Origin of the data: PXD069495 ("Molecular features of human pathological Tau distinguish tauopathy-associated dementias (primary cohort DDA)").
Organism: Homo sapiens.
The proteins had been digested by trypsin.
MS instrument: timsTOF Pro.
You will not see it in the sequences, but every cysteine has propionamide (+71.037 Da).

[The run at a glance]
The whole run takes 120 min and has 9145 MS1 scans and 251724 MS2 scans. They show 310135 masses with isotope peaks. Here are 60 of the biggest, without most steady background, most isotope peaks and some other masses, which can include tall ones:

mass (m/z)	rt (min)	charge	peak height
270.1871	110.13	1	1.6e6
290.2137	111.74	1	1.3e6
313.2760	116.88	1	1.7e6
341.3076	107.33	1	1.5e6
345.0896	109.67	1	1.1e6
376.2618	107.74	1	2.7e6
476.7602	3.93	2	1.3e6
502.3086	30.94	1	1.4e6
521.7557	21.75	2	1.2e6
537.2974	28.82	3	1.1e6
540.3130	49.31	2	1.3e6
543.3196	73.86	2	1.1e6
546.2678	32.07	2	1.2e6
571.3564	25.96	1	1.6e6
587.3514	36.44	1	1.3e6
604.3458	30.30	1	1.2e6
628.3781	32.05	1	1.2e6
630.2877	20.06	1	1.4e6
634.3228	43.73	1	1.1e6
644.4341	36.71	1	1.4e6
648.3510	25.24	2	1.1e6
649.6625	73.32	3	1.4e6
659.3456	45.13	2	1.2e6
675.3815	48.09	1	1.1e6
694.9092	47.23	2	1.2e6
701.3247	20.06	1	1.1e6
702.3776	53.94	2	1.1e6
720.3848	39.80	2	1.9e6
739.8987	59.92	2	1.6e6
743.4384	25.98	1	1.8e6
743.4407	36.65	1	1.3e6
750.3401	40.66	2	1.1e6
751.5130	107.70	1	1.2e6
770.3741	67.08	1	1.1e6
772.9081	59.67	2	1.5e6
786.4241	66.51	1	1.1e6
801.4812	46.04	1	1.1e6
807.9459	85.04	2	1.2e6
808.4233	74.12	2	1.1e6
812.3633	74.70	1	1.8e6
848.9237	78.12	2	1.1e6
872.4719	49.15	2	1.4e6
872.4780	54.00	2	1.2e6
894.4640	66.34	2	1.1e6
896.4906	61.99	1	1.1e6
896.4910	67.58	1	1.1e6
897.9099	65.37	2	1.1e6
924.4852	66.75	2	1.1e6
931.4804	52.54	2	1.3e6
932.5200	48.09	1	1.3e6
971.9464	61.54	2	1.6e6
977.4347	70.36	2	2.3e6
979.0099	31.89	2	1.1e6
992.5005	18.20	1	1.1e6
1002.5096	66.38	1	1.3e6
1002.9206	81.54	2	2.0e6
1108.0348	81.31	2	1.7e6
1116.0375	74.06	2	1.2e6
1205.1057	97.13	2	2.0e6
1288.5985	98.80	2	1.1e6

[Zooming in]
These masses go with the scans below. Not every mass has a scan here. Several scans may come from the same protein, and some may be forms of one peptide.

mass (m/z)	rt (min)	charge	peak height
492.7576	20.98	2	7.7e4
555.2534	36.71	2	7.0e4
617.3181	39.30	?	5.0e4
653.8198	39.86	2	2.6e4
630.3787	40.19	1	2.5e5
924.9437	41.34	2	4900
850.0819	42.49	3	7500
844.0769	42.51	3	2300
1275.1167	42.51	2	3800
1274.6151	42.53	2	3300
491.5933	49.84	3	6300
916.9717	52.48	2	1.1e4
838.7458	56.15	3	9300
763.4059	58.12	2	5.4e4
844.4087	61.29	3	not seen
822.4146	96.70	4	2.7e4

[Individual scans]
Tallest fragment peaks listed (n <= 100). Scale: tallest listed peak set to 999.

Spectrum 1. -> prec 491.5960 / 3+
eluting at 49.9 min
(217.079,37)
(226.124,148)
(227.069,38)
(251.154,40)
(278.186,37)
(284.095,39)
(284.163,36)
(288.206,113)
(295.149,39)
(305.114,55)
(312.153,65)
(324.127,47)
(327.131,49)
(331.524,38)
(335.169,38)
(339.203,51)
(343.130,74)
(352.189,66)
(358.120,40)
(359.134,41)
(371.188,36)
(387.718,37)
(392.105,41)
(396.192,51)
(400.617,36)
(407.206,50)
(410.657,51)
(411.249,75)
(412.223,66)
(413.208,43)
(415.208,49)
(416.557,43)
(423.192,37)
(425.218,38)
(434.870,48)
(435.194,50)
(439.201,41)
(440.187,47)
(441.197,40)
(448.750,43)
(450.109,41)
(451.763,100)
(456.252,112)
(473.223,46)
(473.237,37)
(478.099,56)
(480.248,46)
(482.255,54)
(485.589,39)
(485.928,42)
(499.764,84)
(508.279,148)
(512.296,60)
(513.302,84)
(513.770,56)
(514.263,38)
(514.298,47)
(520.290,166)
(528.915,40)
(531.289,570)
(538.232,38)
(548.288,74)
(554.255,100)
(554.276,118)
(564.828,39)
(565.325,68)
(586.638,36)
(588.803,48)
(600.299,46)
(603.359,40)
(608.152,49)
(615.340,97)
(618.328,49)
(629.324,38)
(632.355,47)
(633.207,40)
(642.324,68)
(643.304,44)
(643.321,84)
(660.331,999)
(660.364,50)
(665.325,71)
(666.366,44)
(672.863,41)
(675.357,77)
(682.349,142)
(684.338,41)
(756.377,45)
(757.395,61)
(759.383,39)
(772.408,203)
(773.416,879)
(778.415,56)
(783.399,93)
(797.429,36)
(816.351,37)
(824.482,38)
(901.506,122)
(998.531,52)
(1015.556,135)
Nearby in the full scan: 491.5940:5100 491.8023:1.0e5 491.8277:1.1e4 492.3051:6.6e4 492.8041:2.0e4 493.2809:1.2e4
Interpreted peaks: y2 +LR = 288.206; y4 +NE = 531.289; y5 +E = 660.331; y6 +L = 773.416; y7 +K = 901.506; y8 +N = 1015.556; y8(2+) = 508.279; y9(2+) +I = 564.828; y10(2+) +T = 615.340; y11(2+) +D = 672.863; y4-NH3 = 514.263; y5-H2O = 642.324; y5-NH3 = 643.304; y6-NH3 = 756.377; y8-NH3 = 998.531; y8-NH3(2+) = 499.764; b2-NH3 = 227.069; b3-H2O = 327.131; b4-NH3 = 441.197; b5-H2O = 554.255; b6-H2O = 682.349; precursor-H2O(3+) = 485.589; precursor-NH3(3+) = 485.928
Leading candidate: QDTINKLENELR
Assignment confidence: secure
From: Neurofilament light polypeptide (NEFL, P07196)

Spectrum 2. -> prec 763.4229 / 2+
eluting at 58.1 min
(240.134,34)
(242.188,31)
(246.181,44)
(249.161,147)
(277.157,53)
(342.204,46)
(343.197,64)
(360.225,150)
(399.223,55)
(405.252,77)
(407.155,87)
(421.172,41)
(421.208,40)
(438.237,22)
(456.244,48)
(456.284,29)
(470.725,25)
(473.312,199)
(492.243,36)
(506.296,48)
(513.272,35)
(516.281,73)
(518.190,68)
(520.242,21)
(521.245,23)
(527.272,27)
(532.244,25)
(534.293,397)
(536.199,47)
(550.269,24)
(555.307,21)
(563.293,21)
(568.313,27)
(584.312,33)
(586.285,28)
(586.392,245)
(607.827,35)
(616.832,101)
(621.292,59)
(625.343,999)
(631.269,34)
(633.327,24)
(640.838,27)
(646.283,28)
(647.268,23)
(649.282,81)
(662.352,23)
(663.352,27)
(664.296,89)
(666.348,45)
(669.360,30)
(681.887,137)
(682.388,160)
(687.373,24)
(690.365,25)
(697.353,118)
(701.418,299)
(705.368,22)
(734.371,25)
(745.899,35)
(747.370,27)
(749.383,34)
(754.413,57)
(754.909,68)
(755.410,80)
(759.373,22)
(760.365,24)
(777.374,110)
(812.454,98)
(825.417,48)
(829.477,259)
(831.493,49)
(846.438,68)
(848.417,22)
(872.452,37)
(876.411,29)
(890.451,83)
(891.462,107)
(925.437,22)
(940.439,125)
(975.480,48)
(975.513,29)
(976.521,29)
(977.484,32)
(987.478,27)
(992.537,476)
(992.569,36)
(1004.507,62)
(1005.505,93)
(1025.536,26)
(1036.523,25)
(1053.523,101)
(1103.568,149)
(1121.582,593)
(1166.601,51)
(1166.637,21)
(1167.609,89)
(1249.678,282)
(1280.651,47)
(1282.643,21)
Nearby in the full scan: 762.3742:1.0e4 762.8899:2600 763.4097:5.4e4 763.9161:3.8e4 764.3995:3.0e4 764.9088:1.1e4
Interpreted peaks: y2 +VK = 246.181; y3 +N = 360.225; y4 +L = 473.312; y5 +L = 586.392; y6 +D = 701.418; y7 +Q = 829.477; y8 +Y = 992.537; y9 +E = 1121.582; y10 +K = 1249.678; y10(2+) = 625.343; y11(2+) +L = 681.887; b2 +YL = 277.157; b3 +K = 405.252; b4 +E = 534.293; b5 +Y = 697.353; b6 +Q = 825.417; b7 +D = 940.439; b7(2+) = 470.725; b8 +L = 1053.523; b8(2+) = 527.272; b9 +L = 1166.601; b10 +N = 1280.651; b10(2+) = 640.838; b11(2+) +V = 690.365; y3-NH3 = 343.197; y4-NH3 = 456.284; y6-H2O(2+) = 342.204; y7-NH3 = 812.454; y8-NH3 = 975.513; y9-H2O = 1103.568; y10-NH3(2+) = 616.832; b4-H2O = 516.281; a2 = 249.161; a4 = 506.296; a5 = 669.360; a8 = 1025.536; precursor-H2O(2+) = 754.413; precursor-NH3(2+) = 754.909; internal LK = 242.188; internal YQD = 407.155; internal EYQ = 421.172; internal KEY = 421.208; internal DLLN = 456.244; internal YQDL = 520.242; internal EYQD = 536.199; y11(2+) M+1 = 682.388; precursor-NH3(2+) M+1 = 755.410; y8-NH3 M+1 = 976.521
Leading candidate: YLKEYQDLLNVK
Assignment confidence: secure
From: Neurofilament light polypeptide (NEFL, P07196)

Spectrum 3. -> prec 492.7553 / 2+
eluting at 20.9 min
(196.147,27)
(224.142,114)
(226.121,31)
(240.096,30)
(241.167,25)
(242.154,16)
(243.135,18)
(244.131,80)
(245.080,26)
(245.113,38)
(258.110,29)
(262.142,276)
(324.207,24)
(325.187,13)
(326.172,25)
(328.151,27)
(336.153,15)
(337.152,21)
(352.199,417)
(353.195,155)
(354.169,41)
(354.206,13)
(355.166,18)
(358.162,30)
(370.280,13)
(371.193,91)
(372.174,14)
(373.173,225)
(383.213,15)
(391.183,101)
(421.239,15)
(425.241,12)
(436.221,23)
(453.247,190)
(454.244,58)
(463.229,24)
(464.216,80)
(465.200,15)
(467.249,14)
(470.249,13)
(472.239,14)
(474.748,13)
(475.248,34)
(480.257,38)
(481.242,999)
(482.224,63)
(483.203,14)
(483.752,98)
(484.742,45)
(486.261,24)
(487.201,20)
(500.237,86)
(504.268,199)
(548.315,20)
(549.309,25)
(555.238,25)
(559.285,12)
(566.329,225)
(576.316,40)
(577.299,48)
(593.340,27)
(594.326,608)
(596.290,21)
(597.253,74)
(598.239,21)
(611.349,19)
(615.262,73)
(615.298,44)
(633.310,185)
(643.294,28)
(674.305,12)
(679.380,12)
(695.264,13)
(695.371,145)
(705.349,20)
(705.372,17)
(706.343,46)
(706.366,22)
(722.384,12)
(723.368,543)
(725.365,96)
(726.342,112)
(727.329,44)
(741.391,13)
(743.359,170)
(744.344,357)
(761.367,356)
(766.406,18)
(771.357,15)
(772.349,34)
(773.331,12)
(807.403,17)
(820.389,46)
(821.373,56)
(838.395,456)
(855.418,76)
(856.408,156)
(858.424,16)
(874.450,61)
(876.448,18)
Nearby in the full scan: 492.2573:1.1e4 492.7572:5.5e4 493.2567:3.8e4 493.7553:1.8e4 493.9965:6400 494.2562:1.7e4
Interpreted peaks: no ion series assigned
Leading candidate: no peptide assigned

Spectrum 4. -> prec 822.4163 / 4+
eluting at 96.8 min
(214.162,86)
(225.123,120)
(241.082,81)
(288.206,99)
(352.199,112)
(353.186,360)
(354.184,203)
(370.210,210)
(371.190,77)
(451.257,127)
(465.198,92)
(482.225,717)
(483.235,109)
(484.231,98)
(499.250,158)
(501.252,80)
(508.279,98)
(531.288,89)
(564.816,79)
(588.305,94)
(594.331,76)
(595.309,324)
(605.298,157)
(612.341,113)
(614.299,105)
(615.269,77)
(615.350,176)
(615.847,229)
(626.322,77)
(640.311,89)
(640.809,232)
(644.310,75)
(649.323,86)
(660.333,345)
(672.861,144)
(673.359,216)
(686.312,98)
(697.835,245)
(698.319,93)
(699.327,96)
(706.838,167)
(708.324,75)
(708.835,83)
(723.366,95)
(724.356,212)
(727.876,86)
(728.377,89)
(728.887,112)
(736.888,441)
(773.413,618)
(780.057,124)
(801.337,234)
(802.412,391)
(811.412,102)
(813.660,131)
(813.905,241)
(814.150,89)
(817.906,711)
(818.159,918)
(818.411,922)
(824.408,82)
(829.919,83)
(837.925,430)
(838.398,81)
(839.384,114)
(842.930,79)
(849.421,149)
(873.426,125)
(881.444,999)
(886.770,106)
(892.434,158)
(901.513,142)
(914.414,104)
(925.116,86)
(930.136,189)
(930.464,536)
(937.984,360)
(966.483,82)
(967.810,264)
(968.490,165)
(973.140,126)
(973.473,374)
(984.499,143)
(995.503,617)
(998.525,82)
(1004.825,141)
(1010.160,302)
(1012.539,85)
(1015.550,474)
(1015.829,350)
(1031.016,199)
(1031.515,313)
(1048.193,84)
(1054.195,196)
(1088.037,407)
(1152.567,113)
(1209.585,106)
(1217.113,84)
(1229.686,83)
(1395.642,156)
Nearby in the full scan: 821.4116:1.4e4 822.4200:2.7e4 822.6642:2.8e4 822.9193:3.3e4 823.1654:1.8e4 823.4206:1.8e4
Compared with scan 1, the neutral mass is about 1813.87 Da heavier. Shared peaks include that scan's y5, y6, y7, y8, y8(2+), y9(2+), y10(2+) and y11(2+).
Interpreted peaks: y2 +LR = 288.206; y4 +NE = 531.288; y5 +E = 660.333; y6 +L = 773.413; y7 +K = 901.513; y7(2+) = 451.257; y8 +N = 1015.550; y8(2+) = 508.279; y9(2+) +I = 564.816; y10 +T = 1229.686; y10(2+) = 615.350; y11(2+) +D = 672.861; y12(2+) +Q = 736.888; y13(2+) +M = 802.412; y14(2+) +A = 837.925; y15(2+) +S = 881.444; y16(2+) +I = 937.984; y17(2+) +D = 995.503; y18(2+) +A = 1031.016; y19(2+) +N = 1088.037; y22(3+) +DKQ = 849.421; y23(3+) +E = 892.434; y24(3+) +L = 930.136; y25(3+) +E = 973.140; y26(3+) +Q = 1015.829; b3 +QLQ = 370.210; b4 +E = 499.250; b5 +L = 612.341; b8 +EDK = 984.499; b11(2+) +QNA = 649.323; b12(2+) +D = 706.838; y8-NH3 = 998.525; y12-H2O(2+) = 727.876; y12-NH3(2+) = 728.377; b2-NH3 = 225.123; b3-H2O = 352.199; b3-NH3 = 353.186; b4-NH3 = 482.225; b5-H2O = 594.331; b5-NH3 = 595.309; b6-H2O = 723.366; b6-NH3 = 724.356; b7-H2O = 838.398; b7-NH3 = 839.384; b8-H2O = 966.483; b10-NH3 = 1209.585; b10-NH3(2+) = 605.298; b11-H2O(2+) = 640.311; b11-NH3(2+) = 640.809; b12-NH3 = 1395.642; b12-H2O(2+) = 697.835; b12-NH3(2+) = 698.319; precursor-H2O(4+) = 817.906; precursor-NH3(4+) = 818.159; internal LQE = 371.190; y10(2+) M+1 = 615.847; y11(2+) M+1 = 673.359; precursor-NH3(4+) M+1 = 818.411; y24(3+) M+1 = 930.464; y25(3+) M+1 = 973.473; y18(2+) M+1 = 1031.515
Leading candidate: QLQELEDKQNADISAMQDTINKLENELR
Assignment confidence: secure
From: Neurofilament light polypeptide (NEFL, P07196)

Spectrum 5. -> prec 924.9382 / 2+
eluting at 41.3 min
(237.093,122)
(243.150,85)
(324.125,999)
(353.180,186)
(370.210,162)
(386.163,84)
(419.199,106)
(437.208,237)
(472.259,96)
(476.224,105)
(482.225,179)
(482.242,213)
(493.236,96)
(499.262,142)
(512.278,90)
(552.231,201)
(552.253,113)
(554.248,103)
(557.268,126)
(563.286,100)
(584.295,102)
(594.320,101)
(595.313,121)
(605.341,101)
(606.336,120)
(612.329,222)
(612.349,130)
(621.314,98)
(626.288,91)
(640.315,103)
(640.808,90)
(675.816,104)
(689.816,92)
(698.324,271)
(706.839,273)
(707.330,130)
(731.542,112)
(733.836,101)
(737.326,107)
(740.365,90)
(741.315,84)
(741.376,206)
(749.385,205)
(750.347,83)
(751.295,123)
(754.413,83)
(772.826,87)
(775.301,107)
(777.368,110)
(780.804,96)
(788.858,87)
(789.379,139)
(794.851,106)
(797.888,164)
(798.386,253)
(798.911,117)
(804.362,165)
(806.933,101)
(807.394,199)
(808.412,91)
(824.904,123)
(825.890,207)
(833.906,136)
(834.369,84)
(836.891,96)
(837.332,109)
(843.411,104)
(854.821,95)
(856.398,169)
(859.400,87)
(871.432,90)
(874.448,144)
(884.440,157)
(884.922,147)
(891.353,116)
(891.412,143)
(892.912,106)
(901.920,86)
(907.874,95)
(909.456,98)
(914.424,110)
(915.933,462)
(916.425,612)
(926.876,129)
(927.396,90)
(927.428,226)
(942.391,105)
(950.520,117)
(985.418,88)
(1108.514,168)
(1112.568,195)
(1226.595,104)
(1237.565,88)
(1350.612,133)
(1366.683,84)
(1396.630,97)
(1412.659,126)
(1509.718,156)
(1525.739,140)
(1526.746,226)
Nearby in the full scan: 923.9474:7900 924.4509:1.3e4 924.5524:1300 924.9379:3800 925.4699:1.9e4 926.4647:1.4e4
Relative to scan 4, this peptide measures about 1437.77 Da lighter. The peaks in common include scan 4's b3, b5 and b12(2+).
Interpreted peaks: y2 +AM[+15.9949] = 237.093; y3 +S = 324.125; y4 +I = 437.208; y5 +D = 552.231; y7 +NA = 737.326; y10 +DKQ = 1108.514; y12 +LE = 1350.612; y12(2+) = 675.816; y14(2+) +QE = 804.362; b3 +QLQ = 370.210; b5 +EL = 612.329; b6 +E = 741.376; b7 +D = 856.398; b9 +KQ = 1112.568; b10 +N = 1226.595; b12 +AD = 1412.659; b12(2+) = 706.839; b13 +I = 1525.739; y4-H2O = 419.199; b3-NH3 = 353.180; b4-NH3 = 482.225; b5-H2O = 594.320; b5-NH3 = 595.313; b11-H2O(2+) = 640.315; b11-NH3(2+) = 640.808; b12-NH3(2+) = 698.324; b14-H2O(2+) = 797.888; b14-NH3(2+) = 798.386; b15-NH3(2+) = 833.906; precursor-H2O(2+) = 915.933; precursor-NH3(2+) = 916.425; b13 M+1 = 1526.746
Leading candidate: QLQELEDKQNADISAM[+15.9949]
Assignment confidence: secure
From: Neurofilament light polypeptide (NEFL, P07196)

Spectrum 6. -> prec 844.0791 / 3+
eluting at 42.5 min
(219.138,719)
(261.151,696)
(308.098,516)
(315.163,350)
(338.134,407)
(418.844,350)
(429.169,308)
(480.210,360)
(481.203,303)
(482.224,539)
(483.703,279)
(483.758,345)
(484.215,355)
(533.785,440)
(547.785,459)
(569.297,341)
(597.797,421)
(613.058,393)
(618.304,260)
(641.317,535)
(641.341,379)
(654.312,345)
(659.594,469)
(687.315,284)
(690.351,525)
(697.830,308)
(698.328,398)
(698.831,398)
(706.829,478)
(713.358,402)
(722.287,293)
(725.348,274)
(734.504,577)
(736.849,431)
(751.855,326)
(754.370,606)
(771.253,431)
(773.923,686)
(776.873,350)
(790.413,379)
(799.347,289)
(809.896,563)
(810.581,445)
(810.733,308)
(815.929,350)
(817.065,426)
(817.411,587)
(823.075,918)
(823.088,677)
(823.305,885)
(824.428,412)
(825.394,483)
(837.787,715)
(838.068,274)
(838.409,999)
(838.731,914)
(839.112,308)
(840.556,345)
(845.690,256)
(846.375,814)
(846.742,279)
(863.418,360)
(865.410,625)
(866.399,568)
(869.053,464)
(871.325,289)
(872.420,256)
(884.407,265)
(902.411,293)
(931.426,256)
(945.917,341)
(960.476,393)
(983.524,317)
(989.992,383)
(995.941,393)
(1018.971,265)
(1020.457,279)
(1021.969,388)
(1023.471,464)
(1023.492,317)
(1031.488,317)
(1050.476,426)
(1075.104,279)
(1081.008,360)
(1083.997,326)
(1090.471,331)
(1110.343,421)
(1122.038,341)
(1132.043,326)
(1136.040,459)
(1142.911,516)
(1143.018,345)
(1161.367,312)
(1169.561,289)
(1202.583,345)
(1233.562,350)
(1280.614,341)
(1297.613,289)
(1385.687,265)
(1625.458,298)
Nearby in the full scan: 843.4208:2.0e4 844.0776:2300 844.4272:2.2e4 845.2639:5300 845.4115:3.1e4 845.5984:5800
Interpreted peaks: no ion series assigned
Leading candidate: unidentified

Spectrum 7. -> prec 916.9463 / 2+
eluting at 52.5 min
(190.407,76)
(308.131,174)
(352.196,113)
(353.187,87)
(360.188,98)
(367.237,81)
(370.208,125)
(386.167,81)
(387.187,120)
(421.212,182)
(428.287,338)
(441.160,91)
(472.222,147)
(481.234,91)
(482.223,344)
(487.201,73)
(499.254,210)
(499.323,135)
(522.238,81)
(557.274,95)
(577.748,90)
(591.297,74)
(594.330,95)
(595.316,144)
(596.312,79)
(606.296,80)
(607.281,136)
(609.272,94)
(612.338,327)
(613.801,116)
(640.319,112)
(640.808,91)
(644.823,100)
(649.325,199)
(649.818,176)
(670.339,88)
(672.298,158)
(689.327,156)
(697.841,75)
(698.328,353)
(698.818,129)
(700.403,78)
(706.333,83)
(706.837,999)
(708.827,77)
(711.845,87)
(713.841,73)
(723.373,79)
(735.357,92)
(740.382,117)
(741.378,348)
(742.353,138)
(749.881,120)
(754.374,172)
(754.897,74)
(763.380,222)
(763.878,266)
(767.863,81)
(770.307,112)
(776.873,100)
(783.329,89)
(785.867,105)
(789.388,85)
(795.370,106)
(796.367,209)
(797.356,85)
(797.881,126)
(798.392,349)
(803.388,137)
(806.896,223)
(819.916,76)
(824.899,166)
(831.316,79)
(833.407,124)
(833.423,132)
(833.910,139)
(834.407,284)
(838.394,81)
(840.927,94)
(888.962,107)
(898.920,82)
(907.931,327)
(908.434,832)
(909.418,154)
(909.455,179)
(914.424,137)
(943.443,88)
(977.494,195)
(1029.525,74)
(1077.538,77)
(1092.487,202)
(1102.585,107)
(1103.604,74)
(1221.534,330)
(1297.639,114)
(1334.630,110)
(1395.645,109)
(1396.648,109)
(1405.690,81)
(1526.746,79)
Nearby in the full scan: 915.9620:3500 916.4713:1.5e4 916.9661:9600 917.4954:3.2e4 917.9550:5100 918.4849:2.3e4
Compared with scan 5, this peptide measures about 15.98 Da lighter. Recurring here: scan 5's b3, b5, b6 and b12(2+). Shifted by that mass, divided by the ion's charge: that scan's y4 to 421.212, y12 to 1334.630, y14(2+) to 796.367.
Interpreted peaks: y3 +SAM = 308.131; y4 +I = 421.212; y6 +AD = 607.281; y11 = 1221.534; y12 +L = 1334.630; y14(2+) +QE = 796.367; b3 +QLQ = 370.208; b4 +E = 499.254; b5 +L = 612.338; b6 +E = 741.378; b10(2+) = 613.801; b11 +A = 1297.639; b11(2+) = 649.325; b12(2+) +D = 706.837; b13(2+) +I = 763.380; b14(2+) +S = 806.896; b3-H2O = 352.196; b3-NH3 = 353.187; b4-NH3 = 482.223; b5-H2O = 594.330; b5-NH3 = 595.316; b6-H2O = 723.373; b7-H2O = 838.394; b11-H2O(2+) = 640.319; b11-NH3(2+) = 640.808; b12-NH3 = 1395.645; b12-NH3(2+) = 698.328; b13-H2O(2+) = 754.374; b15-H2O(2+) = 833.407; b15-NH3(2+) = 833.910; precursor-H2O(2+) = 907.931; precursor-NH3(2+) = 908.434; internal ADIS = 387.187; internal ELED = 487.201; b13(2+) M+1 = 763.878; b12-NH3 M+1 = 1396.648
Leading candidate: QLQELEDKQNADISAM
Assignment confidence: secure
From: Neurofilament light polypeptide (NEFL, P07196)

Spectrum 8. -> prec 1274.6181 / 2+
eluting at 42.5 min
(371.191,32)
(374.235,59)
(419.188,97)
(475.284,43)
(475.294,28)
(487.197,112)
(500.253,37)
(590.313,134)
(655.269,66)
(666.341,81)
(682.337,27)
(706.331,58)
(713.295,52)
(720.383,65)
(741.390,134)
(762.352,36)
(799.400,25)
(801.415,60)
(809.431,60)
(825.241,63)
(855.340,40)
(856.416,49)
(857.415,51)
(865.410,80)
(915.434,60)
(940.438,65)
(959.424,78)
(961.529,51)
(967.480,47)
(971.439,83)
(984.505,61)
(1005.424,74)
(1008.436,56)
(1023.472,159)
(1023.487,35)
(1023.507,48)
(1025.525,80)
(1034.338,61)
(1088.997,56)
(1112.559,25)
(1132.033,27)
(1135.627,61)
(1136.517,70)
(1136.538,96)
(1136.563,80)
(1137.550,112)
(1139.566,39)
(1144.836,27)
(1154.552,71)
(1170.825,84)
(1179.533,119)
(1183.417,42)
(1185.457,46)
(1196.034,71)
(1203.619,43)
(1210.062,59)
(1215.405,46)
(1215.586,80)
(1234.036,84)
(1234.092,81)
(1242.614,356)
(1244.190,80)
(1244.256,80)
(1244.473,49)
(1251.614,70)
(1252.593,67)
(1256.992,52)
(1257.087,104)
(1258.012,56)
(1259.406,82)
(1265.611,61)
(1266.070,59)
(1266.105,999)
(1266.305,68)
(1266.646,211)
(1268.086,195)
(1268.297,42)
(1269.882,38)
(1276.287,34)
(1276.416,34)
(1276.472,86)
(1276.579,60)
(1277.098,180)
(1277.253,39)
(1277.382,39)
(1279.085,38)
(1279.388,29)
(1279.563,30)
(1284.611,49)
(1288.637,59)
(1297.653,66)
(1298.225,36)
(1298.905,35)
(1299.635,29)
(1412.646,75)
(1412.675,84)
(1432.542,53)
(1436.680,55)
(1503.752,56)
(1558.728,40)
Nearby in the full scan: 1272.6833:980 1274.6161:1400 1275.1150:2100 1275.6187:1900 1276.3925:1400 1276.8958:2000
Compared with scan 5, the neutral mass is about 699.36 Da heavier. The peaks in common include scan 5's b6, b7, b9 and b12. Shifted by that mass: that scan's y3 to 1023.472 (y9 here), y4 to 1136.563 (y10 here), y7 to 1436.680 (y13 here).
Interpreted peaks: y3 +INK = 374.235; y4 +T = 475.284; y5 +D = 590.313; y7 +M[+15.9949]Q = 865.410; y9 +SA = 1023.472; y10 +I = 1136.563; y13 +NAD = 1436.680; b6 = 741.390; b7 +D = 856.416; b8 +K = 984.505; b9 +Q = 1112.559; b11 +NA = 1297.653; b12 +D = 1412.675; y7-CH4SO = 801.415; b8-NH3 = 967.480; b17-NH3(2+) = 971.439; precursor-CH4SO(2+) = 1242.614; precursor-H2O(2+) = 1265.611; precursor-NH3(2+) = 1266.105; internal LQE = 371.191; b7 M+1 = 857.415
Leading candidate: QLQELEDKQNADISAM[+15.9949]QDTINK
Assignment confidence: secure
From: Neurofilament light polypeptide (NEFL, P07196)

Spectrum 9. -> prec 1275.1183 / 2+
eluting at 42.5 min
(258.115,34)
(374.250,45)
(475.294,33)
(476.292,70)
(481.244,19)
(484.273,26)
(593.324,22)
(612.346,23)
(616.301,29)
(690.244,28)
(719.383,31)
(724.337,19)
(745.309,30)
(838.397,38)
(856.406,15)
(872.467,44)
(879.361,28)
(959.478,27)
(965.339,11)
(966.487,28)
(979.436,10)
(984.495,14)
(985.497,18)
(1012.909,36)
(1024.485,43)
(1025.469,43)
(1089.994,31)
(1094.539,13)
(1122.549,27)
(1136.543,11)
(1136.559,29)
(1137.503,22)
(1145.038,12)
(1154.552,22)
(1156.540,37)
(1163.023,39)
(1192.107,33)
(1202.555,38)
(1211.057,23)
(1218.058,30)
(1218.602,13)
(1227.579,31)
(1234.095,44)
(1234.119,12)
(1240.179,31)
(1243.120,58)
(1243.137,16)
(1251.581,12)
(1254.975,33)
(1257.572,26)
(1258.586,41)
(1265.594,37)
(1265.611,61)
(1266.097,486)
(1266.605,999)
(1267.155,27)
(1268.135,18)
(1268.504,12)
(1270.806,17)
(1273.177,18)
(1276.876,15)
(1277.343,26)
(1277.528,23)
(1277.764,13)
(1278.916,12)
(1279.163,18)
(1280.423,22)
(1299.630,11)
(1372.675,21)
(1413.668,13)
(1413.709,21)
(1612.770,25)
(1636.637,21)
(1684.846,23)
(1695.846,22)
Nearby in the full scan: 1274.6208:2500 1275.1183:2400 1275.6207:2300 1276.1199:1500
Interpreted peaks: y4 = 475.294; y10 = 1136.559; y11 +D = 1251.581; y20(2+) = 1154.552; y21(2+) +L = 1211.057; b5 = 612.346; b7 +ED = 856.406; b8 +K = 984.495; b10 +QN[+0.9840] = 1227.579; b12 +AD = 1413.668; b20(2+) = 1145.038; y9-CH4SO = 959.478; y21-NH3(2+) = 1202.555; b4-H2O = 481.244; b6-NH3 = 724.337; b7-H2O = 838.397; b8-H2O = 966.487; b9-H2O = 1094.539; precursor-H2O(2+) = 1266.097; precursor-NH3(2+) = 1266.605; internal LQEL = 484.273
Leading candidate: QLQELEDKQN[+0.9840]ADISAM[+15.9949]QDTINK
Assignment confidence: uncertain
Competing matches: QLQELEDKQNADISAM[+15.9949]QDTINK isolated at M+1 (outside chance)
From: Neurofilament light polypeptide (NEFL, P07196), if the peptide is right

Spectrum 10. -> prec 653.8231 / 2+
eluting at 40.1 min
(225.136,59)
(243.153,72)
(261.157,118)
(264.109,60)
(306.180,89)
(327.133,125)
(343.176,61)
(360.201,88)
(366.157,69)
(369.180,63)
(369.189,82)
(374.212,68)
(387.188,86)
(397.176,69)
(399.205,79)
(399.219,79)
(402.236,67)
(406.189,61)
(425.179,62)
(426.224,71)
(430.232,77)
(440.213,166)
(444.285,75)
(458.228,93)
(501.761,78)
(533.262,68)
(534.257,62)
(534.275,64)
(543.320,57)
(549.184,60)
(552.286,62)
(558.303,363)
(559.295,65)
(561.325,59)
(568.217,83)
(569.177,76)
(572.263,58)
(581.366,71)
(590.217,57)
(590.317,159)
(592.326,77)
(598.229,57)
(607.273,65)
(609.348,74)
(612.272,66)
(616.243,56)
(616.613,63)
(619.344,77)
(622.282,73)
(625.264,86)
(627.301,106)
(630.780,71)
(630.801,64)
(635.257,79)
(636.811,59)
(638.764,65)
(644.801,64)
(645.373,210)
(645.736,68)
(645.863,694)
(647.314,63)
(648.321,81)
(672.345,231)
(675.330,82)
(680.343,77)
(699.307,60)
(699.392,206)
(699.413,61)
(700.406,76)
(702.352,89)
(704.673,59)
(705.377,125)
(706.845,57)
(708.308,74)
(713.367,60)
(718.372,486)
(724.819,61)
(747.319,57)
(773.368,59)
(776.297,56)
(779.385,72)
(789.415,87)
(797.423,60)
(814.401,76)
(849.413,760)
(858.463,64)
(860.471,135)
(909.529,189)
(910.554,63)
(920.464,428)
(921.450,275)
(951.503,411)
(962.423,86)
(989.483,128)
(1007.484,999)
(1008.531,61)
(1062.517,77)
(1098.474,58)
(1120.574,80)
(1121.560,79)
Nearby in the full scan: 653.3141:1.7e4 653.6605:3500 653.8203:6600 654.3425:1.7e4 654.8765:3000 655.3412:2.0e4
Interpreted peaks: y2 +NK = 261.157; y5 +DTI = 590.317; y6 +Q = 718.372; y7 +M = 849.413; y8 +A = 920.464; y9 +S = 1007.484; y10 +I = 1120.574; b4 = 387.188; b5 +A = 458.228; y9-H2O = 989.483; b4-H2O = 369.180; b5-H2O = 440.213; b7-H2O = 699.307; a5 = 430.232
Leading candidate: ADISAMQDTINK
Assignment confidence: secure
From: Neurofilament light polypeptide (NEFL, P07196)

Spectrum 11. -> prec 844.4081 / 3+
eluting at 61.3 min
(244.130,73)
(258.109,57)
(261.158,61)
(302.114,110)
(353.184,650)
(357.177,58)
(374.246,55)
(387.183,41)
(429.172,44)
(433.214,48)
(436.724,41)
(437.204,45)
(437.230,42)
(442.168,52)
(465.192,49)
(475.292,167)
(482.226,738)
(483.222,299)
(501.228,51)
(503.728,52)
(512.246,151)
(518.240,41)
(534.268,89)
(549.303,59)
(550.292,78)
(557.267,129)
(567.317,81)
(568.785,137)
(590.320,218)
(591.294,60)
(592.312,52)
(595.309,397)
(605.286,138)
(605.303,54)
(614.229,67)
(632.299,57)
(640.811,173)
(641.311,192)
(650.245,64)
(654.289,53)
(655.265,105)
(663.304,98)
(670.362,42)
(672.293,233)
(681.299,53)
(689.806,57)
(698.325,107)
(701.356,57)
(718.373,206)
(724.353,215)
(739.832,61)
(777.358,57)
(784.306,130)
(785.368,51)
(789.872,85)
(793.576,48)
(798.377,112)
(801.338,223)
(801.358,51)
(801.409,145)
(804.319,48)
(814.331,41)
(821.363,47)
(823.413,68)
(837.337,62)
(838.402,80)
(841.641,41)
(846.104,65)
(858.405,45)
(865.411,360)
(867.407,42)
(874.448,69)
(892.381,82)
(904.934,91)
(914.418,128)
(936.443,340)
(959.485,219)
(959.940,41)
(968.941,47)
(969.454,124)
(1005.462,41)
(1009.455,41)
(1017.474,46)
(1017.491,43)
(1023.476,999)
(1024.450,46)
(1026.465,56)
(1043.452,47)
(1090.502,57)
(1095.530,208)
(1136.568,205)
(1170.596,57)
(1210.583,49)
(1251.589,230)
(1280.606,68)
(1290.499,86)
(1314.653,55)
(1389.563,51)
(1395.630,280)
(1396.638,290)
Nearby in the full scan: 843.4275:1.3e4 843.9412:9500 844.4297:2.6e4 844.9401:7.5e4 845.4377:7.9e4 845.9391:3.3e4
Relative to scan 8, this peptide measures about 17.02 Da lighter. The peaks in common include that scan's y4, y5, y7, y9 and y10. Shifted by that mass: that scan's b9 to 1095.530, b11 to 1280.606, b12 to 1395.630.
Interpreted peaks: y2 +NK = 261.158; y3 +I = 374.246; y4 +T = 475.292; y5 +D = 590.320; y6 +Q = 718.373; y7 +M[+15.9949] = 865.411; y7(2+) = 433.214; y8 +A = 936.443; y9 +S = 1023.476; y9(2+) = 512.246; y10 +I = 1136.568; y10(2+) = 568.785; y11 +D = 1251.589; y17(2+) = 968.941; y21(2+) = 1210.583; b3 +[-17.0265]-QLQ = 353.184; b4 +E = 482.226; b5 +L = 595.309; b6 +E = 724.353; b9 +DKQ = 1095.530; b10(2+) +N = 605.286; b11 +A = 1280.606; b11(2+) = 640.811; b12 +D = 1395.630; b12(2+) = 698.325; b14(2+) +IS = 798.377; y2-NH3 = 244.130; y6-NH3 = 701.356; y7-CH4SO = 801.409; y9-CH4SO = 959.485; y9-H2O = 1005.462; y9-NH3(2+) = 503.728; y17-H2O(2+) = 959.940; b4-NH3 = 465.192; b7-H2O = 821.363; b11-NH3(2+) = 632.299; b12-NH3(2+) = 689.806; b14-NH3(2+) = 789.872; a5 = 567.317; precursor-H2O(3+) = 838.402; internal QE = 258.109; internal QNAD = 429.172; internal EDKQ = 501.228; b11(2+) M+1 = 641.311; b12 M+1 = 1396.638
Leading candidate: [-17.0265]-QLQELEDKQNADISAM[+15.9949]QDTINK
Assignment confidence: secure
From: Neurofilament light polypeptide (NEFL, P07196)

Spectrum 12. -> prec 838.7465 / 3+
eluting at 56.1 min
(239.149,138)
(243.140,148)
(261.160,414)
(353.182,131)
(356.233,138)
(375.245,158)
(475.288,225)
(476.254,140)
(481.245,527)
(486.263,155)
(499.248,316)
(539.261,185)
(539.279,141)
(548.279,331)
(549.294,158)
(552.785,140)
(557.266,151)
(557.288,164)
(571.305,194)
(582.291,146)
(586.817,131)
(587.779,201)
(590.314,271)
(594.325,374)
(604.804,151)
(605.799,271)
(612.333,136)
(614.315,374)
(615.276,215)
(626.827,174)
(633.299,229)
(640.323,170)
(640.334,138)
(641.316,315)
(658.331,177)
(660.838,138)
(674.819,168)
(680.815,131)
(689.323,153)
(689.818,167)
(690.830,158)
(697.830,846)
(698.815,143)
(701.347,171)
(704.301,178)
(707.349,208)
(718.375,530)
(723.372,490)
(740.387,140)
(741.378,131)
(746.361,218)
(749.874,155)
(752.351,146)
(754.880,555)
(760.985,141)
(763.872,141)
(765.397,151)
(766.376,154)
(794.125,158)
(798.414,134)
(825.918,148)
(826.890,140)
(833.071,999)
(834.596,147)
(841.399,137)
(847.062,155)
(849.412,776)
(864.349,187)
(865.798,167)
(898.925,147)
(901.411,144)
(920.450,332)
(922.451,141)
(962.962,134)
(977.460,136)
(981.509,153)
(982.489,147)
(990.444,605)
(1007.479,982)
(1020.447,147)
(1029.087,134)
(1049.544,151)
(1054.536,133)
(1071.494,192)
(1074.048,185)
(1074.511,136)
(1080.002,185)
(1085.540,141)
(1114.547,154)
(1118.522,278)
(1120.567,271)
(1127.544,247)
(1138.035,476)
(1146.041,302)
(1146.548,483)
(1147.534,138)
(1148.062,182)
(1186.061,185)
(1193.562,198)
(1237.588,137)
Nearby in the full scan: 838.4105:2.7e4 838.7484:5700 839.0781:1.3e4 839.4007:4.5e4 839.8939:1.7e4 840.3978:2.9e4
Interpreted peaks: no ion series assigned
Leading candidate: no reliable match

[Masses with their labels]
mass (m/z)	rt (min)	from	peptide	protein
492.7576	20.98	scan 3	not assigned	-
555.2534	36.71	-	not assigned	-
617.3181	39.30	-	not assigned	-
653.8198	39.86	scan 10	ADISAMQDTINK	NEFL
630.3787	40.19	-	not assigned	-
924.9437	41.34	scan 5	QLQELEDKQNADISAM[+15.9949]	NEFL
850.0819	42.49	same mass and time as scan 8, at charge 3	QLQELEDKQNADISAM[+15.9949]QDTINK	NEFL
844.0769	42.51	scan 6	not assigned	-
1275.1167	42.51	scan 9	QLQELEDKQN[+0.9840]ADISAM[+15.9949]QDTINK (only a guess)	NEFL, if the peptide is right
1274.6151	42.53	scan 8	QLQELEDKQNADISAM[+15.9949]QDTINK	NEFL
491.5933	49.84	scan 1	QDTINKLENELR	NEFL
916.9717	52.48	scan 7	QLQELEDKQNADISAM	NEFL
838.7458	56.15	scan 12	not assigned	-
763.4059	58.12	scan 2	YLKEYQDLLNVK	NEFL
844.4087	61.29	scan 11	[-17.0265]-QLQELEDKQNADISAM[+15.9949]QDTINK	NEFL
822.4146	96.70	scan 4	QLQELEDKQNADISAMQDTINKLENELR	NEFL

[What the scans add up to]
- Scans 1, 2, 4, 5, 7, 8, 10 and 11: 6 peptides of Neurofilament light polypeptide (NEFL, P07196). These scans cover residues 332-359 and 368-379 of its 543 residues. Scan 9 may belong here too.